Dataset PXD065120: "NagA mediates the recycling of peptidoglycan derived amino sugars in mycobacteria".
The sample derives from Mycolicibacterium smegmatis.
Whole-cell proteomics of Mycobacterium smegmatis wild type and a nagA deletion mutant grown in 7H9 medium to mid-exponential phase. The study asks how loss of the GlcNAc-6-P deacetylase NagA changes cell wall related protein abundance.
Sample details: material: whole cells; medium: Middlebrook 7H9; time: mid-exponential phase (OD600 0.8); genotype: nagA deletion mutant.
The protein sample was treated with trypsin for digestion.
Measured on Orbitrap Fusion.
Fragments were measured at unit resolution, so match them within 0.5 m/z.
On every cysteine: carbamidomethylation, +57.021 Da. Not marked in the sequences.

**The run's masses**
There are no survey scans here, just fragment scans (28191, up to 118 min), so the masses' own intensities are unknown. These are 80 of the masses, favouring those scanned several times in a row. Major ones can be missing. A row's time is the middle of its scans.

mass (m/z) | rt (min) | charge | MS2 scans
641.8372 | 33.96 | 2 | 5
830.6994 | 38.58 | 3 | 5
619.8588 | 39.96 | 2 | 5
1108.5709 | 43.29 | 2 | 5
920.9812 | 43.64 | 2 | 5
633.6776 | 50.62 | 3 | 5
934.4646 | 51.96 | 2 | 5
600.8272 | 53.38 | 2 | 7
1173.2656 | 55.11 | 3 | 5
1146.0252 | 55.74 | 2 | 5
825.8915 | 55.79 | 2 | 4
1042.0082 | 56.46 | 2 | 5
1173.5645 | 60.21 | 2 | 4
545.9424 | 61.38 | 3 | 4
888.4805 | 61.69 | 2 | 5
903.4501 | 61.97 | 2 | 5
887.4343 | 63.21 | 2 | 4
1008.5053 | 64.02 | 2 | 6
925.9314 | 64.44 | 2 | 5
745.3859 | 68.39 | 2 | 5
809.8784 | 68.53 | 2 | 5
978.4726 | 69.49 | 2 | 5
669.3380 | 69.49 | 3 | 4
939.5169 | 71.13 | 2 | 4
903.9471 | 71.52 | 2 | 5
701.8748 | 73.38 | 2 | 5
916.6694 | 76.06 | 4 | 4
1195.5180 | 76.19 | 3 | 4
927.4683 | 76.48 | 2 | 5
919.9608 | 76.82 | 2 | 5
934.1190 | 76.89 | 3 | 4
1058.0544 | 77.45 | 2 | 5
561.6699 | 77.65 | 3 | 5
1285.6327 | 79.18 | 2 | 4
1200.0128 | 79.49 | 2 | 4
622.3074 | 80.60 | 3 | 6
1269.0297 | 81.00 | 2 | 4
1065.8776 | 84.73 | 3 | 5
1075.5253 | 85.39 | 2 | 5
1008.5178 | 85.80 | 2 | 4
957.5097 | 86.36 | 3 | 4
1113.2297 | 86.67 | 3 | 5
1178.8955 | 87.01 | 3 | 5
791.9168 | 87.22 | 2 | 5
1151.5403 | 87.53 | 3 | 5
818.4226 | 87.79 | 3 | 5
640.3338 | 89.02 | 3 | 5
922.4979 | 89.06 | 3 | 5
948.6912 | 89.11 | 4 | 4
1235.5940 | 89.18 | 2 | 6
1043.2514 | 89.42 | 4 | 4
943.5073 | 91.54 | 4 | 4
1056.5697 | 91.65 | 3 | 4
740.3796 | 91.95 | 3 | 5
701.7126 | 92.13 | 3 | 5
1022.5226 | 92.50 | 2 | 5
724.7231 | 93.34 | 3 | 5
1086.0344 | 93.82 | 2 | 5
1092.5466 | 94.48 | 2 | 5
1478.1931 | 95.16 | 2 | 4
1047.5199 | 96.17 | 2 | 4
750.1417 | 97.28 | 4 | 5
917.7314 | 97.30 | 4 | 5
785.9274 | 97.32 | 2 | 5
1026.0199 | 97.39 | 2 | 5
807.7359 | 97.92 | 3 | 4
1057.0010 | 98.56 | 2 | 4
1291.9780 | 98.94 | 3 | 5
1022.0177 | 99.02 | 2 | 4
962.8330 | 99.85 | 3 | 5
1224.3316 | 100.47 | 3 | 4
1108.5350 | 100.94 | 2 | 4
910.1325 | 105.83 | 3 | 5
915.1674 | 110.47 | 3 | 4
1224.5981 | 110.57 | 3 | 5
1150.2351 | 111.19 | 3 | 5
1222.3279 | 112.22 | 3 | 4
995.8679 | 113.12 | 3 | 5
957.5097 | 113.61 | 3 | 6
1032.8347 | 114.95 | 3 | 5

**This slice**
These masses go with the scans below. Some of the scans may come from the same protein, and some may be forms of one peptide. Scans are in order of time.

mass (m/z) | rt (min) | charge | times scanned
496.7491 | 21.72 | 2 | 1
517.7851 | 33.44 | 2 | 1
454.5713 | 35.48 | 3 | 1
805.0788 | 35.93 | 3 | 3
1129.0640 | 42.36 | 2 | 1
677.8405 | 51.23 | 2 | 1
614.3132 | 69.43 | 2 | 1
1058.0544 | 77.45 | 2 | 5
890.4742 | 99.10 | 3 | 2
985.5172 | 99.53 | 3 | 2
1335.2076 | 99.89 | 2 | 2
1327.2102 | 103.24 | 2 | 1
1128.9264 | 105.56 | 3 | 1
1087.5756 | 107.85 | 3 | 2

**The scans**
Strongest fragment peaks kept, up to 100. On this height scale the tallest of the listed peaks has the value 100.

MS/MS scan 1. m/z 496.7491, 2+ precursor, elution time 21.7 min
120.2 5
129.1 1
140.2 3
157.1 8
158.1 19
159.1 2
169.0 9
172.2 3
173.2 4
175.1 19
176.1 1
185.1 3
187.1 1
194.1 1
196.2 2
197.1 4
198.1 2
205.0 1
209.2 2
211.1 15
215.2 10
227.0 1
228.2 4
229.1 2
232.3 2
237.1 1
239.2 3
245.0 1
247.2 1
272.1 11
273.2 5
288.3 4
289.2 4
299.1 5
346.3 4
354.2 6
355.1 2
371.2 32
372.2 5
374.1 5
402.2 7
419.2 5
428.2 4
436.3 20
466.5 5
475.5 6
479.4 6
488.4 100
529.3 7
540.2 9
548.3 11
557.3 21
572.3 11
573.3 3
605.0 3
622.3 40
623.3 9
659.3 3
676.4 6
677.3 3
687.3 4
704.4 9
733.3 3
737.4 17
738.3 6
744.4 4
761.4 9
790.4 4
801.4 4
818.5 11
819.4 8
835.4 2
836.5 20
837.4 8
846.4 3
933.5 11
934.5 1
Possible peptides:
#1 RVDGEFGGR - 99%
Peak labels:
| m/z | ion |
|---|---|
| 120.2 | F immonium |
| 129.1 | a(1) |
| 157.1 | y(1)-18 |
| 158.1 | y(1)-17 |
| 175.1 | y(1) |
| 215.2 | y(2)-17 |
| 228.2 | a(2) |
| 239.2 | b(2)-17 |
| 272.1 | y(3)-17 |
| 289.2 | y(3) |
| 354.2 | b(3)-17 |
| 371.2 | b(3) |
| 372.2 | b(3) 13C |
| 428.2 | b(4) |
| 436.3 | y(4) |
| 529.3 | a(5) |
| 540.2 | b(5)-17 |
| 548.3 | y(5)-17 |
| 557.3 | b(5) |
| 622.3 | y(6) |
| 623.3 | y(6) 13C |
| 676.4 | a(6) |
| 687.3 | b(6)-17 |
| 704.4 | b(6) |
| 737.4 | y(7) |
| 738.3 | y(7) 13C |
| 744.4 | b(7)-17 |
| 761.4 | b(7) |
| 790.4 | a(8) |
| 801.4 | b(8)-17 |
| 818.5 | b(8) |
| 836.5 | y(8) |
| 837.4 | y(8) 13C |

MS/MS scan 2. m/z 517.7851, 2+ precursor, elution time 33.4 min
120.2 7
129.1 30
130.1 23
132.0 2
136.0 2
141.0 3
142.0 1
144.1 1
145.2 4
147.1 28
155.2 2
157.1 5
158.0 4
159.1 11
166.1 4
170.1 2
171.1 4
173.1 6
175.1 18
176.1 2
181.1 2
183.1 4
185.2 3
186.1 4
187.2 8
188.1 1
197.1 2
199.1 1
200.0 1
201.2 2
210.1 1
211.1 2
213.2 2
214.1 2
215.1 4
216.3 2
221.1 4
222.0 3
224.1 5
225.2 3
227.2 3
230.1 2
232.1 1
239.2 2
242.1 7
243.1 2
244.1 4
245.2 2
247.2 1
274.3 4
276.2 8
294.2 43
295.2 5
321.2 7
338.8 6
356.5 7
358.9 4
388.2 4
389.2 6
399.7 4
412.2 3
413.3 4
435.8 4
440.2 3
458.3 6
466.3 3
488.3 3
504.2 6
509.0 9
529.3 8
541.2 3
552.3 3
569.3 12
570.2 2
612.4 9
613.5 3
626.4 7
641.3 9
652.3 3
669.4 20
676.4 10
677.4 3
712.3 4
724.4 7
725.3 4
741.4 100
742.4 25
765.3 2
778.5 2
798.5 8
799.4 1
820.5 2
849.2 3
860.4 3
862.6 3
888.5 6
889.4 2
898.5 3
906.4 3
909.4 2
Possible peptides:
#1 RLGIEGDFK - 99%
Peak labels:
| m/z | ion |
|---|---|
| 129.1 | a(1) or y(1)-18 |
| 147.1 | y(1) |
| 294.2 | y(2) |
| 466.3 | y(4) |
| 509.0 | parent-18^2+ |
| 552.3 | b(5)-17 |
| 569.3 | b(5) |
| 570.2 | b(5) 13C |
| 626.4 | b(6) |
| 724.4 | b(7)-17 |
| 725.3 | b(7)-17 13C |
| 741.4 | b(7) |
| 742.4 | b(7) 13C |
| 888.5 | b(8) |
| 889.4 | b(8) 13C |

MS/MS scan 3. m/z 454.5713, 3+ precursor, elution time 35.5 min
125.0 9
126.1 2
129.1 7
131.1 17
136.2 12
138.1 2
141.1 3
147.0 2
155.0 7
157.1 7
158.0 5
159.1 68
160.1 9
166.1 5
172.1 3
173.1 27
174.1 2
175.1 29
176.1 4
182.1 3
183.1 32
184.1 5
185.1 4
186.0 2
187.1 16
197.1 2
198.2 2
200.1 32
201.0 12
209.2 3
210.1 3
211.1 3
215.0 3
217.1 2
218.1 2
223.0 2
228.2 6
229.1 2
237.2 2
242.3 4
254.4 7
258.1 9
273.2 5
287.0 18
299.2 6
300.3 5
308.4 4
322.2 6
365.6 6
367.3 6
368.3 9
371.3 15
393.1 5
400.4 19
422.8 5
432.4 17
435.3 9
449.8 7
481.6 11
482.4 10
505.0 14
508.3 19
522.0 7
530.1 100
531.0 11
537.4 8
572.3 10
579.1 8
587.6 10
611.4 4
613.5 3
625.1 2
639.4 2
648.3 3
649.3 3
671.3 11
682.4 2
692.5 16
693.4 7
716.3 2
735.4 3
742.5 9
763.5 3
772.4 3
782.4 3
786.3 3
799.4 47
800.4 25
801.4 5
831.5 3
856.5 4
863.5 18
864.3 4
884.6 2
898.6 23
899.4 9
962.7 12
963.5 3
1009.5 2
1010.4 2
Possible peptides:
#1 LSAQVGAYHLM(ox)R - 99%
Peak labels:
| m/z | ion |
|---|---|
| 136.2 | Y immonium |
| 173.1 | a(2) |
| 175.1 | y(1) |
| 183.1 | b(2)-18 |
| 287.0 | y(4)^2+ |
| 322.2 | y(2) |
| 368.3 | y(5)^2+ |
| 400.4 | b(4) |
| 432.4 | y(7)^2+ |
| 435.3 | y(3) |
| 572.3 | y(4) |
| 735.4 | y(5) |
| 863.5 | y(7) |
| 864.3 | y(7) 13C |
| 962.7 | y(8) |
| 963.5 | y(8) 13C |

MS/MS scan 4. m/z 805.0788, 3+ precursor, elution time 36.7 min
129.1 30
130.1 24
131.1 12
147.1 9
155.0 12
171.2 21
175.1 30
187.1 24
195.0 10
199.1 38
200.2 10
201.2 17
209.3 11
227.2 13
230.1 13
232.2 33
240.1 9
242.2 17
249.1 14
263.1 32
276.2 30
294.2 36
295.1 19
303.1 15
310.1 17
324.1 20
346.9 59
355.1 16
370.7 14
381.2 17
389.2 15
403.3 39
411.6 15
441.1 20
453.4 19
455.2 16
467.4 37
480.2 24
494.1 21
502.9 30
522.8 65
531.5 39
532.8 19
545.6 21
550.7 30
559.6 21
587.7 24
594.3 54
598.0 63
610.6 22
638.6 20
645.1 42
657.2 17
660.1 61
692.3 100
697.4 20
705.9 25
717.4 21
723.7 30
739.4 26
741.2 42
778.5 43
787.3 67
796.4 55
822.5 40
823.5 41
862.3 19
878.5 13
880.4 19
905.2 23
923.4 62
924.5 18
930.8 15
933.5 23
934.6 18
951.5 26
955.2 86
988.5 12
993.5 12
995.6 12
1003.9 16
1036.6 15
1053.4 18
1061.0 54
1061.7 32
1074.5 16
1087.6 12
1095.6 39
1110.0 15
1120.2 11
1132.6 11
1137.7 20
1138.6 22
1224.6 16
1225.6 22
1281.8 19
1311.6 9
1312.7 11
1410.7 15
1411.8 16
Possible peptides:
#1 RGHEVIIQAGAGEGSAISDRDFK - 99%
Peak labels:
| m/z | ion |
|---|---|
| 129.1 | a(1) or y(1)-18 |
| 147.1 | y(1) |
| 276.2 | y(2)-18 |
| 294.2 | y(2) |
| 346.9 | b(6)^2+ |
| 403.3 | b(7)^2+ |
| 467.4 | b(8)^2+ |
| 480.2 | b(4) |
| 502.9 | b(9)^2+ |
| 531.5 | b(10)^2+ |
| 660.1 | b(13)^2+ |
| 692.3 | b(6) |
| 741.2 | y(15)^2+ |
| 880.4 | y(7) |
| 933.5 | b(8) or y(8)-18 |
| 951.5 | y(8) |
| 1061.0 | b(21)^2+ |
| 1061.7 | b(10) |
| 1095.6 | y(10) |
| 1132.6 | b(11) |
| 1224.6 | y(11) |
| 1281.8 | y(12) |

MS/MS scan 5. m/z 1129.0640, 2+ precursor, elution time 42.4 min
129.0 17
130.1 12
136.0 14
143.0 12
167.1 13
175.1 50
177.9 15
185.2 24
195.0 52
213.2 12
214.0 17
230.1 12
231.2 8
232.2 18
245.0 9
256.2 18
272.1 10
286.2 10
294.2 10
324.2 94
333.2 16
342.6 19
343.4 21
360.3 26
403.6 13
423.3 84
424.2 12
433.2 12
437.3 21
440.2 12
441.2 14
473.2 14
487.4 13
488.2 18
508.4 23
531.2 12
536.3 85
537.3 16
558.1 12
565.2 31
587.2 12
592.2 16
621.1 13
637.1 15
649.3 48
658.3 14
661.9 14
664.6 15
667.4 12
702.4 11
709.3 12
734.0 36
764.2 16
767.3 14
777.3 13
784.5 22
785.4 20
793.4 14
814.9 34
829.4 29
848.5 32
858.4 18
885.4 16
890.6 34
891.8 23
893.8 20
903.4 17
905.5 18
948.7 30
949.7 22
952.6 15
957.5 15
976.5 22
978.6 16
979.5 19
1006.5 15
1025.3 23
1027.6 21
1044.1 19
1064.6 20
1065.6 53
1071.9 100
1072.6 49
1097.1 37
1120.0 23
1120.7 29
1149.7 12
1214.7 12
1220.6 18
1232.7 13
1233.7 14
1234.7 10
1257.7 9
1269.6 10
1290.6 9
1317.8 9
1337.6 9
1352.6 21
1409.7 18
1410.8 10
Relative to scan 4, the neutral mass is about 156.10 Da lighter. The peaks in common include scan 4's y(2). Shifted by that mass: scan 4's b(4) to 324.2 (b(3) here), b(6) to 536.3 (b(5) here), b(10) to 905.5 (b(9) here), b(11) to 976.5 (b(10) here).
Possible peptides:
#1 GHEVIIQAGAGEGSAISDRDFK - 99%
Peak labels:
| m/z | ion |
|---|---|
| 129.0 | y(1)-18 |
| 167.1 | a(2) |
| 195.0 | b(2) |
| 294.2 | y(2) |
| 324.2 | b(3) |
| 423.3 | b(4) |
| 424.2 | b(4) 13C |
| 536.3 | b(5) |
| 537.3 | b(5) 13C |
| 565.2 | y(4) |
| 649.3 | b(6) |
| 767.3 | y(6) |
| 777.3 | b(7) |
| 848.5 | b(8) |
| 905.5 | b(9) |
| 976.5 | b(10) |
| 1120.0 | parent-18^2+ |
| 1352.6 | y(13) |
| 1409.7 | y(14) |
| 1410.8 | y(14) 13C |

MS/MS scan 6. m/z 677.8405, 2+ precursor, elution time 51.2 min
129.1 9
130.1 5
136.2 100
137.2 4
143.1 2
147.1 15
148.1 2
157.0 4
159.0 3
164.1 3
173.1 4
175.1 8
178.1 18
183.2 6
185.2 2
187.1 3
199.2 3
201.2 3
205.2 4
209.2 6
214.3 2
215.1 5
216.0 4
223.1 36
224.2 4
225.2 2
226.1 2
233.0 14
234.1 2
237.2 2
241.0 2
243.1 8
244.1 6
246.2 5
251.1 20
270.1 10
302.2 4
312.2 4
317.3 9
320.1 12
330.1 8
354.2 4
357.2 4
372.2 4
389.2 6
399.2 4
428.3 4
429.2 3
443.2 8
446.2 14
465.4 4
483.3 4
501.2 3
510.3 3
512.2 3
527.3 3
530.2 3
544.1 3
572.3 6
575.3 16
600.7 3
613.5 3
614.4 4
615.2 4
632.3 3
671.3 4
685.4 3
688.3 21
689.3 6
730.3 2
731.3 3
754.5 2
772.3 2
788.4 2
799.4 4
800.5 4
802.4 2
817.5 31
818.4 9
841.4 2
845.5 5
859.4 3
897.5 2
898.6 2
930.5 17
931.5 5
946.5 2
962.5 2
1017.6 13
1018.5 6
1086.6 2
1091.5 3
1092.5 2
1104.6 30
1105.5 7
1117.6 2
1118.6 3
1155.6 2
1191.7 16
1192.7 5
Possible peptides:
#1 YSSSLELEEAVK - 99%
Peak labels:
| m/z | ion |
|---|---|
| 129.1 | y(1)-18 |
| 147.1 | y(1) |
| 223.1 | a(2) |
| 233.0 | b(2)-18 |
| 246.2 | y(2) |
| 251.1 | b(2) |
| 317.3 | y(3) |
| 320.1 | b(3)-18 |
| 428.3 | y(4)-18 |
| 446.2 | y(4) |
| 510.3 | a(5) |
| 575.3 | y(5) |
| 688.3 | y(6) |
| 689.3 | y(6) 13C |
| 799.4 | y(7)-18 |
| 817.5 | y(7) |
| 818.4 | y(7) 13C |
| 930.5 | y(8) |
| 931.5 | y(8) 13C |
| 1017.6 | y(9) |
| 1018.5 | y(9) 13C |
| 1086.6 | y(10)-18 |
| 1091.5 | b(10)-18 |
| 1092.5 | b(10)-18 13C |
| 1104.6 | y(10) |
| 1105.5 | y(10) 13C |
| 1191.7 | y(11) |
| 1192.7 | y(11) 13C |

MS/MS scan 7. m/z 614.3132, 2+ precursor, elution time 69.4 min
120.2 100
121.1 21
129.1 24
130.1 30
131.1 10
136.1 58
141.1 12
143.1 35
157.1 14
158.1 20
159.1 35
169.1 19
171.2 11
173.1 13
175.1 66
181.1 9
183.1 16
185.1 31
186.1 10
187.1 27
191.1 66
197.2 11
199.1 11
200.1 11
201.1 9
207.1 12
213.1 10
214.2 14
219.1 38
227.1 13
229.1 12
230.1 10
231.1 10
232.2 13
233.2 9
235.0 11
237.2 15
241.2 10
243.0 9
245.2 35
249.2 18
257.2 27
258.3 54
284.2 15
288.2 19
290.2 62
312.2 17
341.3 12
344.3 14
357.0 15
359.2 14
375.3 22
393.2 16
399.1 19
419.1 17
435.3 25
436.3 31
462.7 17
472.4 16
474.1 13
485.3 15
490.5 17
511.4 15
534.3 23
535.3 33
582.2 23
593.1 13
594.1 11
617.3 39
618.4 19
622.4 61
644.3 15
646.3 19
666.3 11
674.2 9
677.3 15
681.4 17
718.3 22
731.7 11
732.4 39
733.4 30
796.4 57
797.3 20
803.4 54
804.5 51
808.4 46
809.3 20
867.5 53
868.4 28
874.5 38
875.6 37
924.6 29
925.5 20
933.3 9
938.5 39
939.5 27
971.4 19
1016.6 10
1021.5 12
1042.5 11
Possible peptides:
#1 AAFAADM(ox)VFLR - 99%
Peak labels:
| m/z | ion |
|---|---|
| 120.2 | F immonium |
| 143.1 | b(2) |
| 158.1 | y(1)-17 |
| 175.1 | y(1) |
| 288.2 | y(2) |
| 290.2 | b(3) |
| 341.3 | y(5)^2+ |
| 435.3 | y(3) |
| 534.3 | y(4) |
| 681.4 | y(5) |
| 796.4 | y(6) |
| 797.3 | y(6) 13C |
| 867.5 | y(7) |
| 868.4 | y(7) 13C |
| 938.5 | y(8) |
| 939.5 | y(8) 13C |

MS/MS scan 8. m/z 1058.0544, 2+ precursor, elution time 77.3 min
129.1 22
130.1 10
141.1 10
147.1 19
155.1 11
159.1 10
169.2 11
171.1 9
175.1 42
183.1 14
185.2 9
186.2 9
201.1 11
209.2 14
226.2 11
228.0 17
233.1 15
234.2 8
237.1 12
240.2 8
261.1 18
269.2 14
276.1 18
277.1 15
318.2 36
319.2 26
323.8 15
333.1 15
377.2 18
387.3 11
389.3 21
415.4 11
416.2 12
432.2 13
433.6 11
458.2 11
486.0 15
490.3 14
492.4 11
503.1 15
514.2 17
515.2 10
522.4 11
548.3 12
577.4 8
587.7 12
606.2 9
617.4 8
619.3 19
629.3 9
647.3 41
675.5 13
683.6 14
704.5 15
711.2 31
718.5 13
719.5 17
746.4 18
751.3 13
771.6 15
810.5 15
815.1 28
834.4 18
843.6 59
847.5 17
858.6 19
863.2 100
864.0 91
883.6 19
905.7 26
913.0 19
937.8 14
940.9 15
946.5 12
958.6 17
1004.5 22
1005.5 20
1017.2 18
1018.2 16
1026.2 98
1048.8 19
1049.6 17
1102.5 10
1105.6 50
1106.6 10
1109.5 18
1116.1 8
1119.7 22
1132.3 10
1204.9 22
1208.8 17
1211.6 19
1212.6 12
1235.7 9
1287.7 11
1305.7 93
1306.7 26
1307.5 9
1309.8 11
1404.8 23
Possible peptides:
#1 VAAGM(ox)GAHVTVFDLNINTLR - 99%
Peak labels:
| m/z | ion |
|---|---|
| 171.1 | b(2) |
| 175.1 | y(1) |
| 389.3 | y(3) |
| 503.1 | b(6) or y(4) |
| 711.2 | b(8) |
| 771.6 | y(13)^2+ |
| 810.5 | b(9) |
| 843.6 | y(7) |
| 864.0 | b(17)^2+ |
| 958.6 | y(8) |
| 1105.6 | y(9) |
| 1106.6 | y(9) 13C |
| 1287.7 | y(11)-18 |
| 1305.7 | y(11) |
| 1306.7 | y(11) 13C |
| 1404.8 | y(12) |

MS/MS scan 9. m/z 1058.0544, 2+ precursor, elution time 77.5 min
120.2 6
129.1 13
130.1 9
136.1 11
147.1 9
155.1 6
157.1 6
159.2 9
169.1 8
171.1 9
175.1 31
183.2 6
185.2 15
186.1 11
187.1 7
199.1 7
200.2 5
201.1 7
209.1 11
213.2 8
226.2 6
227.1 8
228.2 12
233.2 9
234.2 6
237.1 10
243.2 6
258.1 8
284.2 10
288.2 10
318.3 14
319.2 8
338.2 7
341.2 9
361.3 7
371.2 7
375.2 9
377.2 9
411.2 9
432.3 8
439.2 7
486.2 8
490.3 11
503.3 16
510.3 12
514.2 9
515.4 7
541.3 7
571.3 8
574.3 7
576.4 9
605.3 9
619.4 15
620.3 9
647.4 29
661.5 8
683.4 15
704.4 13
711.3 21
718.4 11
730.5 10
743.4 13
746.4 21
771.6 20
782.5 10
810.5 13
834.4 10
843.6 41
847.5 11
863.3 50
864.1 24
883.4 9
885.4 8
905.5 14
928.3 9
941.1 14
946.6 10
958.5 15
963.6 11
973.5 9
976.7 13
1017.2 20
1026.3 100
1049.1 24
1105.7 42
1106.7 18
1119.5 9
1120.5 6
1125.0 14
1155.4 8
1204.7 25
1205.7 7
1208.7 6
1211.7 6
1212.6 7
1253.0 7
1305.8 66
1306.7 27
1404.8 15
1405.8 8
The same precursor as scan 8 and at about the same time. Shared peaks include that scan's b(9), y(1), y(7), y(8), y(9), y(11), y(12) and y(13)^2+.
Possible peptides:
#1 VAAGM(ox)GAHVTVFDLNINTLR - 99%
Peak labels:
| m/z | ion |
|---|---|
| 120.2 | F immonium |
| 157.1 | y(1)-18 |
| 171.1 | b(2) |
| 175.1 | y(1) |
| 288.2 | y(2) |
| 371.2 | y(3)-18 |
| 503.3 | b(6) or y(4) |
| 574.3 | b(7) |
| 683.4 | a(8) |
| 711.3 | b(8) |
| 730.5 | y(6) |
| 771.6 | y(13)^2+ |
| 782.5 | a(9) |
| 810.5 | b(9) |
| 843.6 | y(7) |
| 958.5 | y(8) |
| 1049.1 | parent-18^2+ |
| 1105.7 | y(9) |
| 1106.7 | y(9) 13C |
| 1204.7 | y(10) |
| 1205.7 | y(10) 13C |
| 1305.8 | y(11) |
| 1306.7 | y(11) 13C |
| 1404.8 | y(12) |
| 1405.8 | y(12) 13C |

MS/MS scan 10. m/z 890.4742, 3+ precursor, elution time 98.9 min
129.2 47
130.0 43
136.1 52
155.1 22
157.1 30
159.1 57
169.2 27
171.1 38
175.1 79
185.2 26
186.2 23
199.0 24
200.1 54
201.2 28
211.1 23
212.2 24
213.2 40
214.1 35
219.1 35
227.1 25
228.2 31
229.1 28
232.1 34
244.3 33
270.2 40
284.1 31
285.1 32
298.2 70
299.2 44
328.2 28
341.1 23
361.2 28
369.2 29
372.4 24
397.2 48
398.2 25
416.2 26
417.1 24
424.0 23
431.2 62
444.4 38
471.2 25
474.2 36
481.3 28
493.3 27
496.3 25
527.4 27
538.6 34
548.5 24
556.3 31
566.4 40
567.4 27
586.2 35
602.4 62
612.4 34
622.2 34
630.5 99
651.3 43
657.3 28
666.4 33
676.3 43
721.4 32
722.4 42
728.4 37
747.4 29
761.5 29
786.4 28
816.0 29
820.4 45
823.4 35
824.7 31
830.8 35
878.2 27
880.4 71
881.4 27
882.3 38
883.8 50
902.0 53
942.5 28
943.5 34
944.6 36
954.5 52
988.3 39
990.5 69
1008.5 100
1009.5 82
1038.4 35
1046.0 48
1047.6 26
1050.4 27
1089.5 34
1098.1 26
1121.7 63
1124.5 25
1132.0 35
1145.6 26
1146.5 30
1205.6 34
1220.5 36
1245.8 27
Possible peptides:
#1 GVLM(ox)GGVPGVAPAEVVVIGAGTAGYNAAR - 99%
Peak labels:
| m/z | ion |
|---|---|
| 129.2 | a(2) |
| 136.1 | Y immonium |
| 157.1 | b(2) |
| 175.1 | y(1) |
| 228.2 | y(2)-18 |
| 270.2 | b(3) |
| 431.2 | y(4) |
| 474.2 | b(5) |
| 651.3 | y(6) |
| 676.3 | b(15)^2+ |
| 722.4 | y(7) |
| 823.4 | y(8) |
| 880.4 | y(9) |
| 881.4 | y(9) 13C |
| 943.5 | y(20)^2+ |
| 954.5 | b(11) |
| 1008.5 | y(11) |
| 1009.5 | y(11) 13C |

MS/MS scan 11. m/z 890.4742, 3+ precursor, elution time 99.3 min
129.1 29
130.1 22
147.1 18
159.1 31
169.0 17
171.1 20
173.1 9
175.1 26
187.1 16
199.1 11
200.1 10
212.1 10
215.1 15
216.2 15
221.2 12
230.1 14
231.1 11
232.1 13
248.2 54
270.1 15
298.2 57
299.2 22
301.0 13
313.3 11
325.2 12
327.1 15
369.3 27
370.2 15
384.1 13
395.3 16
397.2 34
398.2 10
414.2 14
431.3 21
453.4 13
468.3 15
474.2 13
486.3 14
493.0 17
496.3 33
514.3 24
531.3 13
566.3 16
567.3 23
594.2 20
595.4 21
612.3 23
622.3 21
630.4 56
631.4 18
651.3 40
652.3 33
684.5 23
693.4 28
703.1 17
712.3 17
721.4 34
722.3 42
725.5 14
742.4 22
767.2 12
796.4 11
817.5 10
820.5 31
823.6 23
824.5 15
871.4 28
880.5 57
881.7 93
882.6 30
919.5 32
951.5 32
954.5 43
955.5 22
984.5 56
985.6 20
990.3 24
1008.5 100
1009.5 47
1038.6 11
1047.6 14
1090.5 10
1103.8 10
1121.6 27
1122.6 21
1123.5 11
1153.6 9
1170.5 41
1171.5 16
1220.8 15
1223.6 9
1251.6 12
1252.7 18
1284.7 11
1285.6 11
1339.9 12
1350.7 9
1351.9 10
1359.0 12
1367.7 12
The same precursor as scan 10 and at about the same time. The peaks in common include scan 10's b(5), b(11), y(1), y(4), y(6), y(7), y(9) and y(11).
Possible peptides:
#1 GVLM(ox)GGVPGVAPAEVVVIGAGTAGYNAAR - 99%
Peak labels:
| m/z | ion |
|---|---|
| 129.1 | a(2) |
| 159.1 | y(3)^2+ |
| 175.1 | y(1) |
| 216.2 | y(4)^2+ |
| 270.1 | b(3) |
| 414.2 | y(4)-17 |
| 431.3 | y(4) |
| 474.2 | b(5) |
| 531.3 | b(6) |
| 594.2 | y(5) |
| 612.3 | b(7)-18 |
| 630.4 | b(7) |
| 631.4 | b(7) 13C |
| 651.3 | y(6) |
| 722.3 | y(7) |
| 725.5 | b(16)^2+ |
| 880.5 | y(9) |
| 951.5 | y(10) |
| 954.5 | b(11) |
| 955.5 | b(11) 13C |
| 1008.5 | y(11) |
| 1009.5 | y(11) 13C |
| 1038.6 | b(24)^2+ |
| 1121.6 | y(12) |
| 1251.6 | b(14) |
| 1350.7 | b(15) |

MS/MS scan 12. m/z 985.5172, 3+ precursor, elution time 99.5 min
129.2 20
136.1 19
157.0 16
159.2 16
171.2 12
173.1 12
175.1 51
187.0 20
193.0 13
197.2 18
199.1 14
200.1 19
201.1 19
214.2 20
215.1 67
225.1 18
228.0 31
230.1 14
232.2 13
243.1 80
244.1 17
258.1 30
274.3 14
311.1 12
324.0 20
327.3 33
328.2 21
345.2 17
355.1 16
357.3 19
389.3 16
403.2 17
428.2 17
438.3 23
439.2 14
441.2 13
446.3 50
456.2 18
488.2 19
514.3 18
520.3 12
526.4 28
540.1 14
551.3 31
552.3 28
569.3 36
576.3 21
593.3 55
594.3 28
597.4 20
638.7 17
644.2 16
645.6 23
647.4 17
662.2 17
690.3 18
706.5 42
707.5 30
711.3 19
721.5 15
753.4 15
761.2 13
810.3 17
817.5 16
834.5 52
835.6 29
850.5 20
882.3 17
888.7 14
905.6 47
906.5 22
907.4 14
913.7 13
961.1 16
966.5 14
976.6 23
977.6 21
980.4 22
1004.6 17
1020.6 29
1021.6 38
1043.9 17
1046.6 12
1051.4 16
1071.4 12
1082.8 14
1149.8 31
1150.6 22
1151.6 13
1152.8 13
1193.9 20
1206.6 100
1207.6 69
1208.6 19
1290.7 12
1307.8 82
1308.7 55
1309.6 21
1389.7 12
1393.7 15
Possible peptides:
#1 ELVNLINAHGPYAVGVTGEDAQLFTAVR - 99%
Peak labels:
| m/z | ion |
|---|---|
| 136.1 | Y immonium |
| 173.1 | y(3)^2+ |
| 175.1 | y(1) |
| 215.1 | a(2) |
| 225.1 | b(2)-18 |
| 243.1 | b(2) |
| 274.3 | y(2) |
| 327.3 | y(3)-18 |
| 345.2 | y(3) |
| 428.2 | a(4) or y(4)-18 |
| 438.3 | b(4)-18 |
| 446.3 | y(4) |
| 456.2 | b(4) |
| 551.3 | b(5)-18 |
| 569.3 | b(5) |
| 593.3 | y(5) |
| 594.3 | y(5) 13C |
| 706.5 | y(6) |
| 817.5 | y(16)^2+ or y(7)-17 |
| 834.5 | y(7) |
| 835.6 | y(7) 13C |
| 850.5 | b(8)-17 |
| 905.6 | y(8) |
| 906.5 | y(8) 13C |
| 1004.6 | b(9) |
| 1020.6 | y(9) |
| 1193.9 | y(23)^2+ |
| 1206.6 | y(11) |
| 1207.6 | y(11) 13C |
| 1389.7 | y(13)-17 |

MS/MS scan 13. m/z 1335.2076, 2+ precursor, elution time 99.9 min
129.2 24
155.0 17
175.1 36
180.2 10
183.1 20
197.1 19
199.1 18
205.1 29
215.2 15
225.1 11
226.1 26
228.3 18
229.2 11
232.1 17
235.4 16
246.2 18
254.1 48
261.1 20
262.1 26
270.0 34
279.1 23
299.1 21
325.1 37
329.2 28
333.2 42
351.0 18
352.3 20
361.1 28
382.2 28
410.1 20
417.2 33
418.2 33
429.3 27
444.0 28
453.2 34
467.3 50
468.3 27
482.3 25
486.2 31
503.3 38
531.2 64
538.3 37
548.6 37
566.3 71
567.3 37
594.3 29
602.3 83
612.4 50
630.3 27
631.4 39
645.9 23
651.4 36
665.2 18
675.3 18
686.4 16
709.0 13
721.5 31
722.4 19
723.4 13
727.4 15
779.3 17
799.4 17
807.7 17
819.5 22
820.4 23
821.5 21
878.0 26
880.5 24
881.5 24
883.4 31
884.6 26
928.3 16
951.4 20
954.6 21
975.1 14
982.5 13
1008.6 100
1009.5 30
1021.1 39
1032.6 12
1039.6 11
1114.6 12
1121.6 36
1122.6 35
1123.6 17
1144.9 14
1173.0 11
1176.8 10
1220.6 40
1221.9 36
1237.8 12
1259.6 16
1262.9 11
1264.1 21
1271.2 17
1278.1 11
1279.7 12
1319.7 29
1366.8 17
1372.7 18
Same neutral mass as scan 10, at another charge. Shared peaks include scan 10's b(3), b(11), y(1), y(7), y(9) and y(11).
Possible peptides:
#1 GVLM(ox)GGVPGVAPAEVVVIGAGTAGYNAAR - 99%
Peak labels:
| m/z | ion |
|---|---|
| 175.1 | y(1) |
| 246.2 | y(2) |
| 270.0 | b(3) |
| 299.1 | y(3)-18 |
| 417.2 | b(4) |
| 531.2 | b(6) |
| 594.3 | y(5) |
| 602.3 | a(7) |
| 612.4 | b(7)-18 |
| 630.3 | b(7) |
| 651.4 | y(6) or y(14)-18^2+ |
| 722.4 | y(7) |
| 727.4 | b(8) |
| 880.5 | y(9) |
| 883.4 | b(10) |
| 951.4 | y(10) |
| 954.6 | b(11) |
| 1008.6 | y(11) |
| 1009.5 | y(11) 13C |
| 1121.6 | y(12) |
| 1220.6 | y(13) |
| 1319.7 | y(14) |

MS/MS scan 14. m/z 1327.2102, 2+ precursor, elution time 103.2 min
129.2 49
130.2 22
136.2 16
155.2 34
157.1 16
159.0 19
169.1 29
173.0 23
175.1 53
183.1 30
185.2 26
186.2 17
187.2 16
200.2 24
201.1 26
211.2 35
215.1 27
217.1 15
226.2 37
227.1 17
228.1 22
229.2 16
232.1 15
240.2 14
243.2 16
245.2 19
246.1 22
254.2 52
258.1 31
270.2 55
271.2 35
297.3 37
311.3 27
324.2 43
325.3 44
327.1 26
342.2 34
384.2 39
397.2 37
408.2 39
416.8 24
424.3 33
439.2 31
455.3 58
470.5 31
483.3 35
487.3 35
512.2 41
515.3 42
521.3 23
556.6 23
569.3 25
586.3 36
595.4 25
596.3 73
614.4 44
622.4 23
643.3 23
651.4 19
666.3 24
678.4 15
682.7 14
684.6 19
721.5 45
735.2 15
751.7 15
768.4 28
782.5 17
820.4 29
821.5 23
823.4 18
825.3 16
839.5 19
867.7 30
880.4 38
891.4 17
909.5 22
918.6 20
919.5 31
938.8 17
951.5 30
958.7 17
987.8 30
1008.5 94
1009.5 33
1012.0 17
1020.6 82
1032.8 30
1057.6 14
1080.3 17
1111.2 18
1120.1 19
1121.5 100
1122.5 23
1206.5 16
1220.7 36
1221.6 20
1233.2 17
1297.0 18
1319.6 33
Compared with scan 13, the neutral mass is about 15.99 Da lighter. Recurring here: scan 13's y(1), y(2), y(9), y(10), y(11), y(12), y(13) and y(14). Moved by the same mass: scan 13's b(6) to 515.3, b(7) to 614.4.
Possible peptides:
#1 GVLMGGVPGVAPAEVVVIGAGTAGYNAAR - 99%
Peak labels:
| m/z | ion |
|---|---|
| 129.2 | a(2) |
| 136.2 | Y immonium |
| 157.1 | b(2) |
| 175.1 | y(1) |
| 228.1 | y(2)-18 |
| 246.1 | y(2) |
| 270.2 | b(3) |
| 487.3 | a(6) |
| 515.3 | b(6) |
| 586.3 | a(7) |
| 596.3 | b(7)-18 |
| 614.4 | b(7) |
| 651.4 | y(6) |
| 768.4 | b(9) |
| 823.4 | y(8) |
| 839.5 | a(10) |
| 880.4 | y(9) |
| 951.5 | y(10) |
| 1008.5 | y(11) |
| 1009.5 | y(11) 13C |
| 1020.6 | y(22)^2+ |
| 1121.5 | y(12) |
| 1122.5 | y(12) 13C |
| 1220.7 | y(13) |
| 1221.6 | y(13) 13C |
| 1319.6 | y(14) |

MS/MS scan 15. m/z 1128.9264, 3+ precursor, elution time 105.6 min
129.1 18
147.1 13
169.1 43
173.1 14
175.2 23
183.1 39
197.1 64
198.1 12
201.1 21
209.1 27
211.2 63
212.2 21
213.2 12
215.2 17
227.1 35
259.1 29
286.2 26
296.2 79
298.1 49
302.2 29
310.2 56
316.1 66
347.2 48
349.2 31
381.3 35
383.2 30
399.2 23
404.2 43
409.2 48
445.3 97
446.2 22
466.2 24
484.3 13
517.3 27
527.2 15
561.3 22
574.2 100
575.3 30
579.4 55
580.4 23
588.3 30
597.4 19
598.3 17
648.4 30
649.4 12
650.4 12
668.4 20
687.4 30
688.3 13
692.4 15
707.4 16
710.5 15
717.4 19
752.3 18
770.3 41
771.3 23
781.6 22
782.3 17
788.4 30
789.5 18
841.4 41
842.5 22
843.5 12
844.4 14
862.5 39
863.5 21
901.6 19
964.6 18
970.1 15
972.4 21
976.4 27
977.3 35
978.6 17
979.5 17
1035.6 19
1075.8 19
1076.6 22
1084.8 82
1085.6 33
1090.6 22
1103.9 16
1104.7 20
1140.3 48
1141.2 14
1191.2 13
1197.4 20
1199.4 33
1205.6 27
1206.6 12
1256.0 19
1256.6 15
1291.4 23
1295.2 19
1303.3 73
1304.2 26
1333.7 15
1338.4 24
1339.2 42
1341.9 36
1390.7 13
Possible peptides:
#1 IPVVSTIAPDADGVVHNINADTAAAALAEALGAEK - 99%
Peak labels:
| m/z | ion |
|---|---|
| 129.1 | y(1)-18 |
| 147.1 | y(1) |
| 183.1 | a(2) |
| 211.2 | b(2) |
| 259.1 | y(2)-17 or y(5)^2+ |
| 310.2 | b(3) |
| 347.2 | y(3) |
| 404.2 | y(4) |
| 409.2 | b(4) |
| 517.3 | y(5) |
| 579.4 | b(6)-18 |
| 580.4 | b(6)-18 13C |
| 588.3 | y(6) |
| 597.4 | b(6) |
| 692.4 | b(7)-18 |
| 710.5 | b(7) |
| 717.4 | y(7) |
| 781.6 | b(8) |
| 788.4 | y(8) |
| 789.5 | y(8) 13C |
| 901.6 | y(9) |
| 972.4 | y(10) |
| 976.4 | y(20)^2+ |
| 1103.9 | y(23)^2+ |
| 1338.4 | y(28)^2+ |

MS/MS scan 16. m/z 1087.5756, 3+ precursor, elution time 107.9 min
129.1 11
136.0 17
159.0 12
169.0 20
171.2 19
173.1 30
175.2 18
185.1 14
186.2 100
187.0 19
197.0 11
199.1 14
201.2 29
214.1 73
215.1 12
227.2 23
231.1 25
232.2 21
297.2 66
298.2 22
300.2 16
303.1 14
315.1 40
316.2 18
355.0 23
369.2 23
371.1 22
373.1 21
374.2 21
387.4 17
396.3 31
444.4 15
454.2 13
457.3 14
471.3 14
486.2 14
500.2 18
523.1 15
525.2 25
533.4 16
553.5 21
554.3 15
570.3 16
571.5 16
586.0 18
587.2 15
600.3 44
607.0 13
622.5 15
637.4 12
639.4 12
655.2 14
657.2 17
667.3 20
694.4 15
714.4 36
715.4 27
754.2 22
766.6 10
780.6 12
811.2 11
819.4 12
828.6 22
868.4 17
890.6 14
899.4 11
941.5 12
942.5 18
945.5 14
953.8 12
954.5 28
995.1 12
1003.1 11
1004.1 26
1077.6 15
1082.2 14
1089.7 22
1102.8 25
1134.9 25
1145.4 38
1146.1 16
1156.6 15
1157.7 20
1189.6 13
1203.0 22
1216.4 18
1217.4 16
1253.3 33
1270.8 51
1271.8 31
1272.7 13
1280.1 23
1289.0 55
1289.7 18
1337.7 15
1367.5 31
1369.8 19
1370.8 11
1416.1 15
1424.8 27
Possible peptides:
#1 NVTVDGVATDIGLVGDVEHVNAGSLLDLIAAGR - 99%
Peak labels:
| m/z | ion |
|---|---|
| 175.2 | y(1) |
| 186.2 | a(2) |
| 197.0 | b(2)-17 |
| 214.1 | b(2) |
| 232.2 | y(2) |
| 297.2 | b(3)-18 |
| 303.1 | y(3) |
| 315.1 | b(3) |
| 374.2 | y(4) |
| 396.3 | b(4)-18 |
| 600.3 | y(6) |
| 667.3 | b(7)-18 |
| 715.4 | y(7) |
| 941.5 | y(9) |
| 1145.4 | y(23)^2+ |
| 1156.6 | y(12) |
| 1203.0 | y(24)^2+ |
| 1253.3 | y(25)^2+ |
| 1270.8 | y(13) |
| 1271.8 | y(13) 13C |
| 1289.0 | y(26)^2+ |
| 1337.7 | b(14)-17 |
| 1369.8 | y(14) |
| 1370.8 | y(14) 13C |

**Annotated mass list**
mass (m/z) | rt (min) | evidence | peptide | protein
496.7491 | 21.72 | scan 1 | RVDGEFGGR | ald
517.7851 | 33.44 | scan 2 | RLGIEGDFK | argB
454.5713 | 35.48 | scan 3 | LSAQVGAYHLM(ox)R | ald
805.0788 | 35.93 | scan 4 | RGHEVIIQAGAGEGSAISDRDFK | ald
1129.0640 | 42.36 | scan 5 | GHEVIIQAGAGEGSAISDRDFK | ald
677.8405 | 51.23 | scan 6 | YSSSLELEEAVK | ald
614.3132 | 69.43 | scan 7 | AAFAADM(ox)VFLR | argB
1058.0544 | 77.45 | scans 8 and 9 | VAAGM(ox)GAHVTVFDLNINTLR | ald
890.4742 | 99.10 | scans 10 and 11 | GVLM(ox)GGVPGVAPAEVVVIGAGTAGYNAAR | ald
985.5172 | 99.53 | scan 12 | ELVNLINAHGPYAVGVTGEDAQLFTAVR | argB
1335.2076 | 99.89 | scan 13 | GVLM(ox)GGVPGVAPAEVVVIGAGTAGYNAAR | ald
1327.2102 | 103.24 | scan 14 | GVLMGGVPGVAPAEVVVIGAGTAGYNAAR | ald
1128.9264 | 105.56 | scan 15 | IPVVSTIAPDADGVVHNINADTAAAALAEALGAEK | argB
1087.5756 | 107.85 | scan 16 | NVTVDGVATDIGLVGDVEHVNAGSLLDLIAAGR | argB

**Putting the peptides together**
- Scans 1, 3, 4, 5, 6, 8, 9, 10, 11, 13 and 14: 7 peptides of Alanine dehydrogenase (ald, A0QVQ8). These scans cover residues 29-51, 140-151, 157-214 and 219-230 of its 371 residues.
- Scans 2, 7, 12, 15 and 16: 5 peptides of Acetylglutamate kinase (argB, A0QYT0). These scans cover residues 46-56, 78-86, 111-138 and 140-207 of its 293 residues.